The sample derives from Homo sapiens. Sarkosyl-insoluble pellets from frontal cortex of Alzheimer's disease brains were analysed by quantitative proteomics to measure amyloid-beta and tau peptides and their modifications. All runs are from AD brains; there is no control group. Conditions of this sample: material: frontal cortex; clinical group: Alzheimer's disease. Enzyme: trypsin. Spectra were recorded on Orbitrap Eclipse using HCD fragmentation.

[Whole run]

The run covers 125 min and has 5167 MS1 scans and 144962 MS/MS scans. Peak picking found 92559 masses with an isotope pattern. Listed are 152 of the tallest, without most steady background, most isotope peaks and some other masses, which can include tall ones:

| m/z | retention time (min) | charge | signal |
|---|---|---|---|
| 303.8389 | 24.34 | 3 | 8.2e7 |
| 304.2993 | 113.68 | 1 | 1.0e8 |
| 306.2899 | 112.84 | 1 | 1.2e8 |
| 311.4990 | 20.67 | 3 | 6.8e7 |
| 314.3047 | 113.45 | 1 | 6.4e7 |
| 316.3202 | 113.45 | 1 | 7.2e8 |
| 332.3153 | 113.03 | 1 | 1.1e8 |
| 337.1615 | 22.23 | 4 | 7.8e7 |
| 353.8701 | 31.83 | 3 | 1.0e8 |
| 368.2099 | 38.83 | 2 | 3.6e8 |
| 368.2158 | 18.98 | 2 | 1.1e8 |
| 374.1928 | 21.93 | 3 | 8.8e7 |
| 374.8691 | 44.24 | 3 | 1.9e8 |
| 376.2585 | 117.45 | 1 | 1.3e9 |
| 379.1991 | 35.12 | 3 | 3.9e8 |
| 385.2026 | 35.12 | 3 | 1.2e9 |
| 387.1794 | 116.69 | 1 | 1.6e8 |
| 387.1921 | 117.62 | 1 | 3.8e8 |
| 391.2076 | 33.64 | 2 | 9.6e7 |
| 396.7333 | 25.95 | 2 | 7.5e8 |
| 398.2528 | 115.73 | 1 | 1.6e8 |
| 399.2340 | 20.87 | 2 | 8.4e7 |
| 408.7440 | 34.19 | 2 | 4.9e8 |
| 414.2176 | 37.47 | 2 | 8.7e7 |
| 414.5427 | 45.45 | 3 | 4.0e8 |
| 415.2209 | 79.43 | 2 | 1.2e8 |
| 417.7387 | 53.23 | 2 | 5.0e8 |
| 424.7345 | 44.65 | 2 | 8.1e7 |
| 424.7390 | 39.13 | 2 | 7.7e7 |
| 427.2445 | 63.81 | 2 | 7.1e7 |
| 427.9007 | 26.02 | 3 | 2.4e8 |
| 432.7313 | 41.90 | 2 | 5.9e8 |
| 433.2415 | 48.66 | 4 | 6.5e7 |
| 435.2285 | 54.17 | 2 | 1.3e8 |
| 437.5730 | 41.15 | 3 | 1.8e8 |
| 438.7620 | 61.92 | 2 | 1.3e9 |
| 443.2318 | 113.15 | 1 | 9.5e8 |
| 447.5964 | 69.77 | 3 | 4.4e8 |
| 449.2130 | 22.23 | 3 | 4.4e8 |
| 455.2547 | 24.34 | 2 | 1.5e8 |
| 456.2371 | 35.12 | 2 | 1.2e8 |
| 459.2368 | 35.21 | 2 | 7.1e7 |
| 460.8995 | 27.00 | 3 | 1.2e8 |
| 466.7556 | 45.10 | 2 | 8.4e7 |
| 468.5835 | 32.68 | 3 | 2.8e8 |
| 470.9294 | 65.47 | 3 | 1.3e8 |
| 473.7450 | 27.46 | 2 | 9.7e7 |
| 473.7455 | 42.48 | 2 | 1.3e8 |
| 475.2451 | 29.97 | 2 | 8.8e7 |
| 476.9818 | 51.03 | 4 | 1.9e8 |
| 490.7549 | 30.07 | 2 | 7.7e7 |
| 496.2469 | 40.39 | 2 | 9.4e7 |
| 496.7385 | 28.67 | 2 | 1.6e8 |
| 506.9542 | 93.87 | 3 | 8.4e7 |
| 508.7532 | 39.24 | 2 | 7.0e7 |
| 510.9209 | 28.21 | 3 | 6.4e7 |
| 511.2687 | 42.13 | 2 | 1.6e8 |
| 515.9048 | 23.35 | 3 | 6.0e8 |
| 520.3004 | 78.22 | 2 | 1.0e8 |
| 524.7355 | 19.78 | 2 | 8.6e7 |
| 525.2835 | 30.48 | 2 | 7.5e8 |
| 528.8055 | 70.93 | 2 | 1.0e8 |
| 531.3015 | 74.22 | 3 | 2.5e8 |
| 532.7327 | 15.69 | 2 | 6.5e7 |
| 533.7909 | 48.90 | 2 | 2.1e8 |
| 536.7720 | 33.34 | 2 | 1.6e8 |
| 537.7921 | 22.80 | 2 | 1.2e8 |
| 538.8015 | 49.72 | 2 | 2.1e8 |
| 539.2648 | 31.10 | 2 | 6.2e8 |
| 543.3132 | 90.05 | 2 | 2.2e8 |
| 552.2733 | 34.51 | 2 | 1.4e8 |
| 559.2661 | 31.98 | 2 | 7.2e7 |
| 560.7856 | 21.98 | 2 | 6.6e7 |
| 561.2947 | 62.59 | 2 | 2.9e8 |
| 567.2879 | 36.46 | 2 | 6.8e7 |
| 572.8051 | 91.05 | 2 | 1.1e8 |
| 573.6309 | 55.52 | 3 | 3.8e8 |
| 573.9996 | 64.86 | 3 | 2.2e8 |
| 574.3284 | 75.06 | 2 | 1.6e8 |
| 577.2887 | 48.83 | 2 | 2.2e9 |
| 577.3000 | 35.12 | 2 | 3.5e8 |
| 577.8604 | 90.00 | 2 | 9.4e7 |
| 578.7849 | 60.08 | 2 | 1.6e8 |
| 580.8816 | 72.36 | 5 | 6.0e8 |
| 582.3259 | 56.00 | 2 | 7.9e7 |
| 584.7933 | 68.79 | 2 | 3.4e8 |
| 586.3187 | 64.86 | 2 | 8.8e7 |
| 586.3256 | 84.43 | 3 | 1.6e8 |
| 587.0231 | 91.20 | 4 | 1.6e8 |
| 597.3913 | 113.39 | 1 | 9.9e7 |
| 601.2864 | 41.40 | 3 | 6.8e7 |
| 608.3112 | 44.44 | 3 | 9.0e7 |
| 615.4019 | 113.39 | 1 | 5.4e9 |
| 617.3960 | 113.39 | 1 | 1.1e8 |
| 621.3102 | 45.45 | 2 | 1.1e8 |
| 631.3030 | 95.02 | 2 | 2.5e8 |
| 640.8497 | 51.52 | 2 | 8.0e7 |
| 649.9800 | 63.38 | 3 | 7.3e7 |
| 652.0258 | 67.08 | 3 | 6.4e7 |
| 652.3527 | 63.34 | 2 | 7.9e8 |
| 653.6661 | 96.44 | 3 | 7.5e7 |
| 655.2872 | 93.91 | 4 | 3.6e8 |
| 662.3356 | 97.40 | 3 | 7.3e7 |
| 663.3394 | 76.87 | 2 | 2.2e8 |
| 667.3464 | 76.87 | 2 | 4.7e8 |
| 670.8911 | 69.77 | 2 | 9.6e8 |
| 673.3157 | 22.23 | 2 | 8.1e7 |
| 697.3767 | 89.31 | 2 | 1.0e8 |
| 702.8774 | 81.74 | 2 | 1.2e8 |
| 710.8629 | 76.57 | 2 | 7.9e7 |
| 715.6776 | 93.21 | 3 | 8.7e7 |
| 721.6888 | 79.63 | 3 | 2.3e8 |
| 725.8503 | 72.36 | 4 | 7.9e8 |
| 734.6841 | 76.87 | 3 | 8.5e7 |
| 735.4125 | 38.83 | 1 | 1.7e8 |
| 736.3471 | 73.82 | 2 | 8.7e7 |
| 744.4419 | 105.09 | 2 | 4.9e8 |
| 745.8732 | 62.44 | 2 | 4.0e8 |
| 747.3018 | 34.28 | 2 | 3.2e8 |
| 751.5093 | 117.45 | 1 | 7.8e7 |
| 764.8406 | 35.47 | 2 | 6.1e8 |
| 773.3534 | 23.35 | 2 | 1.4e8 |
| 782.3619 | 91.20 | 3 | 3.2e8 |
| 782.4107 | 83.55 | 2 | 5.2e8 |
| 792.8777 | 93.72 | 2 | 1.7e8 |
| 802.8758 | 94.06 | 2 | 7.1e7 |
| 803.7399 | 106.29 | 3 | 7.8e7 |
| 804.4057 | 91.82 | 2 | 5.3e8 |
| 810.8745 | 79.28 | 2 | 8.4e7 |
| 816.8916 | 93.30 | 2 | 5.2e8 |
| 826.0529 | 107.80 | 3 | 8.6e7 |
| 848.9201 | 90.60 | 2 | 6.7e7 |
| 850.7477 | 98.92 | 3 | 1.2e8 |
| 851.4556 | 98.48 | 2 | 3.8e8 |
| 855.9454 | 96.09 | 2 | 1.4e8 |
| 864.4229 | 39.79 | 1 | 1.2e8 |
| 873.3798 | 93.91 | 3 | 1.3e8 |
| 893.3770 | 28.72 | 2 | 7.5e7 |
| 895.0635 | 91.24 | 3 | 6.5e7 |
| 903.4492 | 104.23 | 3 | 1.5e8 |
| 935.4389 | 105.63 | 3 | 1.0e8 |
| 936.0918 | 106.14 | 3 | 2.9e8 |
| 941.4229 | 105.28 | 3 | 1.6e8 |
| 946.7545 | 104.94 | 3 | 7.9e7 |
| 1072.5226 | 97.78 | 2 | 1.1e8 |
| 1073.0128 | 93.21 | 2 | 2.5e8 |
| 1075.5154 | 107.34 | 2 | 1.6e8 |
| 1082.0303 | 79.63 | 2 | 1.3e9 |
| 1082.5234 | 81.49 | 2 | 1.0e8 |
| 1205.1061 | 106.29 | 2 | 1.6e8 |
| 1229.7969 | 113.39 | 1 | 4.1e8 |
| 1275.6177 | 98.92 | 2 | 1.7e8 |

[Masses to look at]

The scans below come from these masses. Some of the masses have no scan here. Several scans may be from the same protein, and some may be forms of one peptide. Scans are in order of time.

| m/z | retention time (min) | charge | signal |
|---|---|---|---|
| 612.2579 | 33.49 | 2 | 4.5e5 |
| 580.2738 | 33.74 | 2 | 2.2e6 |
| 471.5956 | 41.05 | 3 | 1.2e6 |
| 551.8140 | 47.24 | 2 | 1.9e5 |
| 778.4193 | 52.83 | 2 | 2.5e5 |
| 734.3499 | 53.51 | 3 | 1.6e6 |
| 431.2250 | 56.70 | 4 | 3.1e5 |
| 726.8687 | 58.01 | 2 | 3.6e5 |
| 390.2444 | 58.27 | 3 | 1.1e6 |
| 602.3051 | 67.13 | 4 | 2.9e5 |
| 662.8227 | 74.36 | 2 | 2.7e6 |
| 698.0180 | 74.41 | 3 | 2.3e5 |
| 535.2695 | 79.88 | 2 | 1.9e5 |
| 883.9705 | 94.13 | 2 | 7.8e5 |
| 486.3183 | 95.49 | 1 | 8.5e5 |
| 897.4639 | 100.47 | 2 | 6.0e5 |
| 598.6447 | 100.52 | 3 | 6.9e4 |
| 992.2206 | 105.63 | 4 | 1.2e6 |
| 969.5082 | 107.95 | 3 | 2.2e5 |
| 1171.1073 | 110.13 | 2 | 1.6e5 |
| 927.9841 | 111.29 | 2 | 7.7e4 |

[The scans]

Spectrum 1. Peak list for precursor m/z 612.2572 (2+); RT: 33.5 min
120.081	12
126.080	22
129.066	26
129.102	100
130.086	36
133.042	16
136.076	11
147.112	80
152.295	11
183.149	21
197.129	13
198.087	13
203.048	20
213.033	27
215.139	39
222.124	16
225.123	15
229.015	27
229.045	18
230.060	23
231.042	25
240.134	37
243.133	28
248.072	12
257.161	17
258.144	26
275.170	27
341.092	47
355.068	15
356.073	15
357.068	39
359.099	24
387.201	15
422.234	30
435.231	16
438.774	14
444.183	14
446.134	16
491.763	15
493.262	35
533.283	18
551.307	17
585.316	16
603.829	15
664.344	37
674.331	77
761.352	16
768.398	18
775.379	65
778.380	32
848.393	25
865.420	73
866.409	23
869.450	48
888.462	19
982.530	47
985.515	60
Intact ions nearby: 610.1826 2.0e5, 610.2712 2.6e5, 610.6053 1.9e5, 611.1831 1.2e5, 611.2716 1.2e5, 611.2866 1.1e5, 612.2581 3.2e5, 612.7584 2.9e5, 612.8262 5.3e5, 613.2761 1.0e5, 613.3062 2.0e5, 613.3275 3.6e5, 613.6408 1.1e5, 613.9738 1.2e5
Fragment ions:
y1 147.112
y2 275.170
y3 422.234
y5 664.344
y6 778.380
y7 865.420
b2 231.042
b3 359.099
b4 446.134
y1-18 129.102
y1-17 130.086
y2-18 257.161
y2-17 258.144
y6-17 761.352
y7-17 848.393
b2-18 213.033
b3-18 341.092
a2 203.048
QSNN internal 444.183
Imm-F 120.081
Match: C(pyrocam)SQSNNQFQK, likely
From: Active breakpoint cluster region-related protein (ABR, Q12979), if the peptide is right

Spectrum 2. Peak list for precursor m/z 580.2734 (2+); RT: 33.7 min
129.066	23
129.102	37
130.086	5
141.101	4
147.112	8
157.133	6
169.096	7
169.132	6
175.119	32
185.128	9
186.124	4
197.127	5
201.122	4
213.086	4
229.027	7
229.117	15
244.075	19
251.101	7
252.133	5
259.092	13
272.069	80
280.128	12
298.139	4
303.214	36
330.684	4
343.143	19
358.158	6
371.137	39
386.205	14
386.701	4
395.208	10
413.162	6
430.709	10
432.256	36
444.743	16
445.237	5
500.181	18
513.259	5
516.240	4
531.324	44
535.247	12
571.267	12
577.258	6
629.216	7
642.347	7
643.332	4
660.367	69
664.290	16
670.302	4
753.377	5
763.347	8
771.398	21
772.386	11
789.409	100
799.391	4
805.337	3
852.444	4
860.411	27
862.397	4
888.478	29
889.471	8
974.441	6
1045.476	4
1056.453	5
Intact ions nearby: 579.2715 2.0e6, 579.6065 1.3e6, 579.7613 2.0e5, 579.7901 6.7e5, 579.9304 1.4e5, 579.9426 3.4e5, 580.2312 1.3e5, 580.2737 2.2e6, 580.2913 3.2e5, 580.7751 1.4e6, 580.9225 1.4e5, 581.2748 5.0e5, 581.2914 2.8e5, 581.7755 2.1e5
Fragment ions:
y1 175.119
y2 303.214
y3 432.256
y4 531.324
y5 660.367
y5^2 330.684
y6 789.409
y6^2 395.208
y7 888.478
y7^2 444.743
b2 272.069
b3 371.137
b4 500.181
b5 629.216
y6-18 771.398
y6-17 772.386
y6-18^2 386.205
y8-17^2 516.240
a2 244.075
a3 343.143
p-18^2 571.267
VE-28 internal 201.122
VE internal 229.117
EE internal 259.092
VEE internal 358.158
Match: (pyro)-QC(cam)VEEVEKR, near certain
From: Active breakpoint cluster region-related protein (ABR, Q12979)

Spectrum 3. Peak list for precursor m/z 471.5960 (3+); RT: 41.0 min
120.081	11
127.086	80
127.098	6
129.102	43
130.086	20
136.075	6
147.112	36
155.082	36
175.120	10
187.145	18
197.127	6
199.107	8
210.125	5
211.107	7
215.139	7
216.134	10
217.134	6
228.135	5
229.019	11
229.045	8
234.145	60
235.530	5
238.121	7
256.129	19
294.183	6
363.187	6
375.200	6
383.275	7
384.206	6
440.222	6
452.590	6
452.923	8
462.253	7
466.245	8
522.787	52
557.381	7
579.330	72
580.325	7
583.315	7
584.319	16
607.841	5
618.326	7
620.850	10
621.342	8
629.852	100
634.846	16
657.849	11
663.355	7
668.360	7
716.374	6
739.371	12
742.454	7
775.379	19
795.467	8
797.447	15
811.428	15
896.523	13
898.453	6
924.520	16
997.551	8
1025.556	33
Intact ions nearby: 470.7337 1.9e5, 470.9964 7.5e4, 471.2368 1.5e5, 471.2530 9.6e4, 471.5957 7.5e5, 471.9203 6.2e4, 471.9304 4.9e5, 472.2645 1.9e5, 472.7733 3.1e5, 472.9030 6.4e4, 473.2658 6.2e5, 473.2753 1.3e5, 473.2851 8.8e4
Fragment ions:
y1 147.112
y2 234.145
y3 363.187
y4 462.253
y7 775.379
y8^2 466.245
y9^2 522.787
y10^2 579.330
y11^2 629.852
y12^3 452.590
b2 155.082
b3 256.129
y1-18 129.102
y1-17 130.086
y2-18 216.134
y11-18^2 620.850
y11-17^2 621.342
b3-18 238.121
a2 127.086
a3 228.135
TL-28 internal 187.145
TL-18 internal 197.127
PT internal 199.107
TL internal 215.139
LLR internal 383.275
y12^3+i 452.923
Match: GPTLLRPSEVESK, near certain
From: Active breakpoint cluster region-related protein (ABR, Q12979)

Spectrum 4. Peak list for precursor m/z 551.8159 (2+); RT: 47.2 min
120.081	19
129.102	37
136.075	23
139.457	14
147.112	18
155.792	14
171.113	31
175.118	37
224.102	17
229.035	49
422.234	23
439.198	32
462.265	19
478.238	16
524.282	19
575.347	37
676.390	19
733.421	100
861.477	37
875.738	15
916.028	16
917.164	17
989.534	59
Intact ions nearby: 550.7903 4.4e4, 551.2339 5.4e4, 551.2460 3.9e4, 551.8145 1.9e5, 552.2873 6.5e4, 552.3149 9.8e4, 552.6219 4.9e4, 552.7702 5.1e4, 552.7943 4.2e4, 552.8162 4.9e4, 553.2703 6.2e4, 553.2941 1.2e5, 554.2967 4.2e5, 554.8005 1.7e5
Fragment ions:
y1 175.118
y4 462.265
y5 575.347
y6 676.390
y7 733.421
y8 861.477
y10 989.534
b2 171.113
y8-18^2 422.234
Match: IGAQGTISLSR, near certain
From: Mineralocorticoid receptor (NR3C2, P08235)

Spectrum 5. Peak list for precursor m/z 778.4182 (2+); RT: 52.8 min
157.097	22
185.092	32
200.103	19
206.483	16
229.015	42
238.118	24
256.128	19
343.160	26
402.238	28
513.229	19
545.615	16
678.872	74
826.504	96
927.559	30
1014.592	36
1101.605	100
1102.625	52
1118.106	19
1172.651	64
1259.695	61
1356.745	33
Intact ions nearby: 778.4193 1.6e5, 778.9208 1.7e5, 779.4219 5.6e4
Fragment ions:
y4 402.238
y8 826.504
y9 927.559
y10 1014.592
y11 1101.605
y12 1172.651
y13 1259.695
y14 1356.745
y14^2 678.872
b3 200.103
PS-28 internal 157.097
PS internal 185.092
APS-18 internal 238.118
APS internal 256.128
PSAS internal 343.160
Match: GAAPSASSTPTIIASPK, near certain
From: Gamma-aminobutyric acid receptor subunit alpha-3 (GABRA3, P34903)

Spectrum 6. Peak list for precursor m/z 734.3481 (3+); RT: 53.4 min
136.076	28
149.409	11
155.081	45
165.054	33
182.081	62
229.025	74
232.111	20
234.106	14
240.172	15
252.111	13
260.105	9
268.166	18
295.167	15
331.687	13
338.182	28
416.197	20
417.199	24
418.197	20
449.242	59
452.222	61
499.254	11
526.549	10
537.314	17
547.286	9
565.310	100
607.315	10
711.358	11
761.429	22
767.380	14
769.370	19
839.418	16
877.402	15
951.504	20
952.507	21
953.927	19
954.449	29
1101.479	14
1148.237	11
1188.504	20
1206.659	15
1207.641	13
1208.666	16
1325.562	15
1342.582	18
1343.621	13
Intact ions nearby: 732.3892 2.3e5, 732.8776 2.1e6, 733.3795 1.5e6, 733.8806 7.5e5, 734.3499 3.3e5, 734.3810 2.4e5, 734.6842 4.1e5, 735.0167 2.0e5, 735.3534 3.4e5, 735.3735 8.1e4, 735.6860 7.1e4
Fragment ions:
y1 182.081
y2 295.167
y4 449.242
b3 338.182
b4 452.222
b5 565.310
b6^2 331.687
b7 761.429
b13^2 711.358
b18^2 953.927
a5 537.314
PGL internal 268.166
PVTSN internal 499.254
Imm-Y 136.076
Match: TVHNIPVTSNKDDDESPGLY, very likely
From: Active breakpoint cluster region-related protein (ABR, Q12979)

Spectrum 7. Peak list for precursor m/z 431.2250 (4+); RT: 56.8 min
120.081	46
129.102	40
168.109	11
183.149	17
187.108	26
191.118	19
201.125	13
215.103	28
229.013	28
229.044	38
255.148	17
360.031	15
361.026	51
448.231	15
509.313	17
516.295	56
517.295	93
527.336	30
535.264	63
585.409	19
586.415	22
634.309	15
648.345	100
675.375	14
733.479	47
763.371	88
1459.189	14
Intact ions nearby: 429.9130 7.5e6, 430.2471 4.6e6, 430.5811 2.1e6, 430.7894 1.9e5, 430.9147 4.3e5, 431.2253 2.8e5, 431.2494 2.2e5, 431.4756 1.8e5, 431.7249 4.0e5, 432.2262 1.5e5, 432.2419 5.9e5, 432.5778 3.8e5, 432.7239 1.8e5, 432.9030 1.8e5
Fragment ions: no ion series assigned
Match: unidentified

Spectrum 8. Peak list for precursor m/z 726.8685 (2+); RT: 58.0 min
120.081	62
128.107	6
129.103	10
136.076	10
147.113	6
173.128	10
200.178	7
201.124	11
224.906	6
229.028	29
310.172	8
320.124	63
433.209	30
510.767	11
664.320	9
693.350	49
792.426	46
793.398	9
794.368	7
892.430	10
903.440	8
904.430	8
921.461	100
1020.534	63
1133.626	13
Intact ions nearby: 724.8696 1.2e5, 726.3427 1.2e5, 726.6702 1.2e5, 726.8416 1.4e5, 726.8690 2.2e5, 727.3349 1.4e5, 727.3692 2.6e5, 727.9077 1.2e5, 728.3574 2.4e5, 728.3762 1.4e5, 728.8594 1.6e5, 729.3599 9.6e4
Fragment ions:
y1 147.113
y6 693.350
y7 792.426
y8 921.461
y9 1020.534
y9^2 510.767
y10 1133.626
b3 320.124
b4 433.209
y1-18 129.103
y8-18 903.440
y8-17 904.430
Imm-F 120.081
Match: DGFLVEVSESSRK, near certain
From: Active breakpoint cluster region-related protein (ABR, Q12979)

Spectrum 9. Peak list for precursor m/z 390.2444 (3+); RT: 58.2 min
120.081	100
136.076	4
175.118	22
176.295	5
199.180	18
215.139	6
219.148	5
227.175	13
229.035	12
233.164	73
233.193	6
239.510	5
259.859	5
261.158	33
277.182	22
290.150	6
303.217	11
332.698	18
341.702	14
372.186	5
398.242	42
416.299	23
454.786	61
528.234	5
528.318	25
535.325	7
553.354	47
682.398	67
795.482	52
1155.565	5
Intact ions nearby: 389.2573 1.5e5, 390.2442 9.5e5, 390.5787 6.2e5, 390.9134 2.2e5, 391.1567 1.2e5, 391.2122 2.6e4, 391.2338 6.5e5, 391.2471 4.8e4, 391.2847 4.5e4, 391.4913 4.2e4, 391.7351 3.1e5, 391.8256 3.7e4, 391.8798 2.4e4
Fragment ions:
y1 175.118
y2 303.217
y3 416.299
y4 553.354
y4^2 277.182
y5 682.398
y5^2 341.702
y6 795.482
y6^2 398.242
y7^2 454.786
y8^2 528.318
b2 261.158
y5-18^2 332.698
a2 233.164
LL-28 internal 199.180
LL internal 227.175
Imm-F 120.081
Match: LFLLEHLKR, near certain
From: Active breakpoint cluster region-related protein (ABR, Q12979)

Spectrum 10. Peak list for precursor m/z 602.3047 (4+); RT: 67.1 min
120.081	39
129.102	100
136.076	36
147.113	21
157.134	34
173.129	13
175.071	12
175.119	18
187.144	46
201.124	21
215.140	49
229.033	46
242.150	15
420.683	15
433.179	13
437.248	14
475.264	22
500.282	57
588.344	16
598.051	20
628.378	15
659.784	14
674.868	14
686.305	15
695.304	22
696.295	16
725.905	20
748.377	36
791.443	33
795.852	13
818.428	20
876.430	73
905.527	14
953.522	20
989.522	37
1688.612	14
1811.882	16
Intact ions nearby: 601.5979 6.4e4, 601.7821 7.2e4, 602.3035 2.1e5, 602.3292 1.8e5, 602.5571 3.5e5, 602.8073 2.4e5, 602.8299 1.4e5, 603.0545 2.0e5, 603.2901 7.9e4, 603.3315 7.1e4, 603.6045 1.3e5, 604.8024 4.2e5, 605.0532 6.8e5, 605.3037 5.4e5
Fragment ions:
y1 175.119
y4 500.282
y5 628.378
y6 791.443
y11^2 674.868
b12^2 659.784
b13^2 695.304
b8-18^2 420.683
b13-18^2 686.305
a2 175.071
p-17^4 598.051
Imm-Y 136.076
Match: DSKDSHTSVTMEALLYKPIDR, very likely
From: Active breakpoint cluster region-related protein (ABR, Q12979)

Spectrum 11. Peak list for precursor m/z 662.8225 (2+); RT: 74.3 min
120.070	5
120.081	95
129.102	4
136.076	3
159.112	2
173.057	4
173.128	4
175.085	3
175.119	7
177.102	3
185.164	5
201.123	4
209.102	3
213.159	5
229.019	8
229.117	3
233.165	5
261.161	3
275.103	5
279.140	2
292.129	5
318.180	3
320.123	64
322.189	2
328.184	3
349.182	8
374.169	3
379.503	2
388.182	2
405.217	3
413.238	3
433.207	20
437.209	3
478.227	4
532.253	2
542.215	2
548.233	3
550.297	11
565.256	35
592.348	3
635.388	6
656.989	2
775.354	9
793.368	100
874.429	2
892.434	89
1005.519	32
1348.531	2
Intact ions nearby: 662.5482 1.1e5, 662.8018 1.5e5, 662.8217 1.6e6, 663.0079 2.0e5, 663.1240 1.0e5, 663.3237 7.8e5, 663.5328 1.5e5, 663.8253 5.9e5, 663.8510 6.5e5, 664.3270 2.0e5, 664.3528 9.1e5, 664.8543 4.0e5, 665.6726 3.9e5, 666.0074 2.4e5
Compared with scan 8, the neutral mass is about 128.09 Da lighter. Recurring here: that scan's b3 and b4. Shifted by that mass: scan 8's y6 to 565.256 (y5 here), y8 to 793.368 (y7 here), y9 to 892.434 (y8 here), y10 to 1005.519 (y9 here).
Fragment ions:
y1 175.119
y3 349.182
y4 478.227
y5 565.256
y7 793.368
y8 892.434
y9 1005.519
b2 173.057
b3 320.123
b4 433.207
y5-17 548.233
y7-18 775.354
y7-18^2 388.182
y8-18 874.429
a3 292.129
LV-28 internal 185.164
VE-28 internal 201.123
LV internal 213.159
VE internal 229.117
FL-28 internal 233.165
FL internal 261.161
GFL internal 318.180
VEV internal 328.184
Imm-F 120.081
Match: DGFLVEVSESSR, near certain
From: Active breakpoint cluster region-related protein (ABR, Q12979)

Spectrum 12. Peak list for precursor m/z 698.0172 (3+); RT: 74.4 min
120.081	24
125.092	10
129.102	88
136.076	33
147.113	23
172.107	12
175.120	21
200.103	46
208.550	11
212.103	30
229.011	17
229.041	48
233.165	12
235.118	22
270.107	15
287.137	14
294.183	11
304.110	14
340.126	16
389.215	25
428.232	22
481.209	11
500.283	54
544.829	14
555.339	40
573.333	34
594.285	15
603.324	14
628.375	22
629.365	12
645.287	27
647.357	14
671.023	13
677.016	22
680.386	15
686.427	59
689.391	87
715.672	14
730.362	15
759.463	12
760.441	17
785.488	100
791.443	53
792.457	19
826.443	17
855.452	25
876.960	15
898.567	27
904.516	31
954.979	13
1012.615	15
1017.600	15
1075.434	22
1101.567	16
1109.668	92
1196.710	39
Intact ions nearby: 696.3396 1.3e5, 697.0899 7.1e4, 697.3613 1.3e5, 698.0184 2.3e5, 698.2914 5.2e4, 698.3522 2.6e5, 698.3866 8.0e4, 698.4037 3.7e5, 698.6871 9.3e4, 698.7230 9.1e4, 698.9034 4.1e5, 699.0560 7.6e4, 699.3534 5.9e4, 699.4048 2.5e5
Relative to scan 10, the neutral mass is about 314.16 Da lighter. The peaks in common include scan 10's y1, y4, y5 and y6.
Fragment ions:
y1 175.120
y4 500.283
y5 628.375
y6 791.443
y7 904.516
y8 1017.600
y9^2 544.829
y14^2 826.443
y15^2 876.960
b3 340.126
b10 1075.434
Imm-Y 136.076
Match: DSHTSVTM(ox)EALLYKPIDR, near certain
From: Active breakpoint cluster region-related protein (ABR, Q12979)
Probably co-isolated: QASPNIVIALAGNK/2 at m/z 698.40, with y1 147.113, b2 200.103, b3 287.137, y4 389.215, y6 573.333, y8 785.488, y9 898.567, y10 1012.615, y11 1109.668

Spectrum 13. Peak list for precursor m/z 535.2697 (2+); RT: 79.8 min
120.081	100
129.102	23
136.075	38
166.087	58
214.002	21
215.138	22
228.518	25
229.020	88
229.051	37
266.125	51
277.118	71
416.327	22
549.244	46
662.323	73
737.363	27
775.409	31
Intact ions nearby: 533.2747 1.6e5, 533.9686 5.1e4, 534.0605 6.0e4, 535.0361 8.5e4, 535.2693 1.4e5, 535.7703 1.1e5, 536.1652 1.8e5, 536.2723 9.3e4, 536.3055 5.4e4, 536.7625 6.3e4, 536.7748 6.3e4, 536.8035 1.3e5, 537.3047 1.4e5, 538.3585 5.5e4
Fragment ions:
y1 166.087
b2 266.125
b5 549.244
b6 662.323
b7 775.409
y2-18 277.118
Imm-F 120.081
Match: HQPADLLEF, near certain
From: cAMP-dependent protein kinase type II-beta regulatory subunit (PRKAR2B, P31323)

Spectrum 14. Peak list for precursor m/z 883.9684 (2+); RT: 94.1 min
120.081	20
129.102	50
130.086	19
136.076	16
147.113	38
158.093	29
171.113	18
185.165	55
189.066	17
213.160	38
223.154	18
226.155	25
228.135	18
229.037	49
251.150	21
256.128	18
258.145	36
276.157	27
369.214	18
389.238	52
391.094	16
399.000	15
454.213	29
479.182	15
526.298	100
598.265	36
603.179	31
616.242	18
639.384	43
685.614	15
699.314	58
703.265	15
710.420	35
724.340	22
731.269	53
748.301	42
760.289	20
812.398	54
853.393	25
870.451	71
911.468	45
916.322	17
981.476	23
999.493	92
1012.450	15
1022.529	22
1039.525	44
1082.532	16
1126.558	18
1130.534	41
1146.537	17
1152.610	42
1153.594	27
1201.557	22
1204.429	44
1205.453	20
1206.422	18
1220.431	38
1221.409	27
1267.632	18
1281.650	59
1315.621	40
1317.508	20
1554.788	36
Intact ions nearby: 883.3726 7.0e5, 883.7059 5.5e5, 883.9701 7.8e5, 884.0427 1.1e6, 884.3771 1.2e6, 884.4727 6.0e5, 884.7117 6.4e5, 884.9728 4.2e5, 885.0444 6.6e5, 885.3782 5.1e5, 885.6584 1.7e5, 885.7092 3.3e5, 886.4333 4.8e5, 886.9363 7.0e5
Fragment ions:
y1 147.113
y3 454.213
y5 598.265
y6 699.314
y7 812.398
y8 911.468
y9 1039.525
y10 1152.610
y11 1281.650
y14 1554.788
b2 213.160
y1-18 129.102
y1-17 130.086
b4-18 369.214
a2 185.165
Imm-F 120.081
Match: VLSSVELQVLTGSC(cam)FK, near certain
From: Active breakpoint cluster region-related protein (ABR, Q12979)

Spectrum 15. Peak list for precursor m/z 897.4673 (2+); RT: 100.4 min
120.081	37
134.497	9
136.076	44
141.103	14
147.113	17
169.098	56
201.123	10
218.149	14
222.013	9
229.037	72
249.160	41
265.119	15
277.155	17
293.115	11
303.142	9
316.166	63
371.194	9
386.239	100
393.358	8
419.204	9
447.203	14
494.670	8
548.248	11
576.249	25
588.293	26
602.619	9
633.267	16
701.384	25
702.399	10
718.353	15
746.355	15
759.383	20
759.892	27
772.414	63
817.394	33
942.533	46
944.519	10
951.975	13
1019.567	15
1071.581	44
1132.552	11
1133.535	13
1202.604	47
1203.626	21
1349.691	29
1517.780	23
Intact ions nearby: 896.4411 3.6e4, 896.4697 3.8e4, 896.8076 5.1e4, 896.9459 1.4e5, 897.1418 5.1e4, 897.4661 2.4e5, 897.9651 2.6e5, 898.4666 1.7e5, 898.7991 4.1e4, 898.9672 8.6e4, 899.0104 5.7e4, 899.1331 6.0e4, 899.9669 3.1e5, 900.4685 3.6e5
Fragment ions:
y1 147.113
y2 218.149
y4 386.239
y6 588.293
y7 701.384
y8 772.414
y10 942.533
y11 1071.581
y12 1202.604
y13 1349.691
y15 1517.780
y15^2 759.383
b2 277.155
y2-17 201.123
a2 249.160
PA-28 internal 141.103
PA internal 169.098
PAF internal 316.166
EGIA internal 371.194
PAFM internal 447.203
PAFME internal 576.249
PAFMEG internal 633.267
Imm-F 120.081
Imm-Y 136.076
Match: LYPAFMEGIALSDPAAK, very likely
From: Active breakpoint cluster region-related protein (ABR, Q12979)

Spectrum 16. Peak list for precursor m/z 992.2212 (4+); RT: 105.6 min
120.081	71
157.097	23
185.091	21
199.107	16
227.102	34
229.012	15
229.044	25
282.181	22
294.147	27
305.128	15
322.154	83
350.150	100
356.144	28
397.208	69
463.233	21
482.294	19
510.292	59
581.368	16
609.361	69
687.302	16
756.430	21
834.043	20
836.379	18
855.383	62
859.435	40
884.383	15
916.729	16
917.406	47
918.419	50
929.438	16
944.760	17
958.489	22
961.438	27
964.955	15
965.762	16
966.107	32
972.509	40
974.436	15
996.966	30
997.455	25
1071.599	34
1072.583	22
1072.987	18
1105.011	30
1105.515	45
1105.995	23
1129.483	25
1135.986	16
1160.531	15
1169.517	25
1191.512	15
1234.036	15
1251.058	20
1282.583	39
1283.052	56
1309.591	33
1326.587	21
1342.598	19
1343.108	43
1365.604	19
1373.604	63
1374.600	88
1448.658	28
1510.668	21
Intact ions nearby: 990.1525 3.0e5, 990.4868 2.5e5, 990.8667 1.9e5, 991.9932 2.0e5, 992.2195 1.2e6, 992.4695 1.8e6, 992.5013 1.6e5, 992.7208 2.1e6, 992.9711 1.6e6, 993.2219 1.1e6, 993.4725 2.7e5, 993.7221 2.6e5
Fragment ions:
y2 294.147
y7 917.406
y9 1129.483
y11 1373.604
y11^2 687.302
y12 1510.668
y16^2 961.438
y17^2 996.966
y19^2 1105.011
y20^2 1169.517
y21^2 1234.036
y22^2 1282.583
y22^3 855.383
y23^3 884.383
y24^2 1374.600
y24^3 916.729
y25^3 965.762
b2 350.150
b3 463.233
b7 859.435
b8 972.509
b9 1071.599
y16-64^2 929.438
y17-64^2 964.955
y20-18^2 1160.531
y24-18^2 1365.604
a2 322.154
PS-28 internal 157.097
PS internal 185.091
PE-28 internal 199.107
PE internal 227.102
PLA internal 282.181
PEE internal 356.144
PLAD internal 397.208
PLADL internal 510.292
PLADLV internal 609.361
Imm-F 120.081
y19^2+i 1105.515
Match: WYIPLADLVFPSPEESEASPQVHPFPDHELEDM(ox)K, near certain
From: Active breakpoint cluster region-related protein (ABR, Q12979)

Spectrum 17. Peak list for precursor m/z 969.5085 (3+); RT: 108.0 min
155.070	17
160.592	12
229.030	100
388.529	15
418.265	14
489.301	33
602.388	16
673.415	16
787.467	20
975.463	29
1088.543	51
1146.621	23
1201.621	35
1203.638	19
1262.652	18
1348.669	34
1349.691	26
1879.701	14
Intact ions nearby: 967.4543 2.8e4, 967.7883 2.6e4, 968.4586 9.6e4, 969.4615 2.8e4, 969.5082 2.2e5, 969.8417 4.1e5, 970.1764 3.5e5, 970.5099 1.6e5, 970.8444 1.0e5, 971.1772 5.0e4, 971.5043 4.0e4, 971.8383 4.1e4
Fragment ions:
y4 418.265
y5 489.301
y6 602.388
y7 673.415
y8 787.467
y11 1146.621
y13 1348.669
b9 975.463
b10 1088.543
b11 1201.621
Match: AVFDANNKDILLMLSDMDINAIAGTLK, very likely
From: Active breakpoint cluster region-related protein (ABR, Q12979)

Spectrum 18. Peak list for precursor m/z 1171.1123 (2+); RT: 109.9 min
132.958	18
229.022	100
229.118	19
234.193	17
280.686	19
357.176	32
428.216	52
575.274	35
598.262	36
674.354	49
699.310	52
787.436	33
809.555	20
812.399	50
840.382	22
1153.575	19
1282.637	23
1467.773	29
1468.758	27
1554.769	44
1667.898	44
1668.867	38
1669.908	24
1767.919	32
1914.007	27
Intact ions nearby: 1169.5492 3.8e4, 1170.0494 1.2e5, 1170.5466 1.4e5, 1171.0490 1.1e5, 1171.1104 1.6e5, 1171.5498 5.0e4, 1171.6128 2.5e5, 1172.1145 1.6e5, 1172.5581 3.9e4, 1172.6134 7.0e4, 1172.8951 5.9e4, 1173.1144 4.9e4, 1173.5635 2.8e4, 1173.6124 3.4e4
Compared with scan 14, the neutral mass is about 574.29 Da heavier. The peaks in common include scan 14's y5, y6, y7 and y14. Moved by the same mass: scan 14's b2 to 787.436 (b7 here).
Fragment ions:
y5 598.262
y6 699.310
y7 812.399
y13 1467.773
y14 1554.769
y15 1667.898
y17 1914.007
b2 229.118
b3 357.176
b4 428.216
b5 575.274
b6 674.354
b7 787.436
Match: DLQAFVLSSVELQVLTGSC(cam)FK, near certain
From: Active breakpoint cluster region-related protein (ABR, Q12979)

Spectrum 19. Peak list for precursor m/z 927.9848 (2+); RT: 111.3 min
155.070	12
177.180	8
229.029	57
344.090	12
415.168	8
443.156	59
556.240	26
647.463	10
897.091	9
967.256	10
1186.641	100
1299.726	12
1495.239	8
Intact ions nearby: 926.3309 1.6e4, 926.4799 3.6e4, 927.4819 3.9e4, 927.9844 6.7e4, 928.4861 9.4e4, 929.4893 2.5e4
Fragment ions:
y11 1186.641
y12 1299.726
b3 344.090
b4 443.156
b5 556.240
Match: C(pyrocam)AEVIIPLLSSVNVSDR, toss-up
From: Serine/threonine-protein phosphatase 6 regulatory ankyrin repeat subunit B (ANKRD44, Q8N8A2), if the peptide is right

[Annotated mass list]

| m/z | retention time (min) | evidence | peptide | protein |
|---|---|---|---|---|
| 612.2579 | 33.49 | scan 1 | C(pyrocam)SQSNNQFQK (uncertain) | ABR, if the peptide is right |
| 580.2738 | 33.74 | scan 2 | (pyro)-QC(cam)VEEVEKR | ABR |
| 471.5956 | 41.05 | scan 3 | GPTLLRPSEVESK | ABR |
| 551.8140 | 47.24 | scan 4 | IGAQGTISLSR | NR3C2 |
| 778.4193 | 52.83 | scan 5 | GAAPSASSTPTIIASPK | GABRA3 |
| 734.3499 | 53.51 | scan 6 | TVHNIPVTSNKDDDESPGLY | ABR |
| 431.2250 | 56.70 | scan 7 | unassigned | - |
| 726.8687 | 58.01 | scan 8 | DGFLVEVSESSRK | ABR |
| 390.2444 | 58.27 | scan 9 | LFLLEHLKR | ABR |
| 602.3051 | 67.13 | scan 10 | DSKDSHTSVTMEALLYKPIDR | ABR |
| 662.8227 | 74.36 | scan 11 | DGFLVEVSESSR | ABR |
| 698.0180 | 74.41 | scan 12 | DSHTSVTM(ox)EALLYKPIDR | ABR |
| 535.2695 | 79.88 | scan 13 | HQPADLLEF | PRKAR2B |
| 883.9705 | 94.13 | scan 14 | VLSSVELQVLTGSC(cam)FK | ABR |
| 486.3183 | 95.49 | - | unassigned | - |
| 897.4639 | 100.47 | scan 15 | LYPAFMEGIALSDPAAK | ABR |
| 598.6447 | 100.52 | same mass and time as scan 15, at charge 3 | LYPAFMEGIALSDPAAK | ABR |
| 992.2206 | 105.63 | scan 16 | WYIPLADLVFPSPEESEASPQVHPFPDHELEDM(ox)K | ABR |
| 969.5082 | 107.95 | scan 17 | AVFDANNKDILLMLSDMDINAIAGTLK | ABR |
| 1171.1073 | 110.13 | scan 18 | DLQAFVLSSVELQVLTGSC(cam)FK | ABR |
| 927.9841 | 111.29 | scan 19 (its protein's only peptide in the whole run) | C(pyrocam)AEVIIPLLSSVNVSDR (only a guess) | ANKRD44, if the peptide is right (rests on one peptide) |

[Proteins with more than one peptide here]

- Scans 2, 3, 6, 8, 9, 10, 11, 12, 14, 15, 16, 17 and 18: 13 peptides of Active breakpoint cluster region-related protein (ABR, Q12979). These scans cover residues 222-242, 305-317, 348-381, 461-481, 484-503, 666-674, 696-722, 737-753, 773-781 and 801-813 of its 859 residues. Scan 1 may belong here too.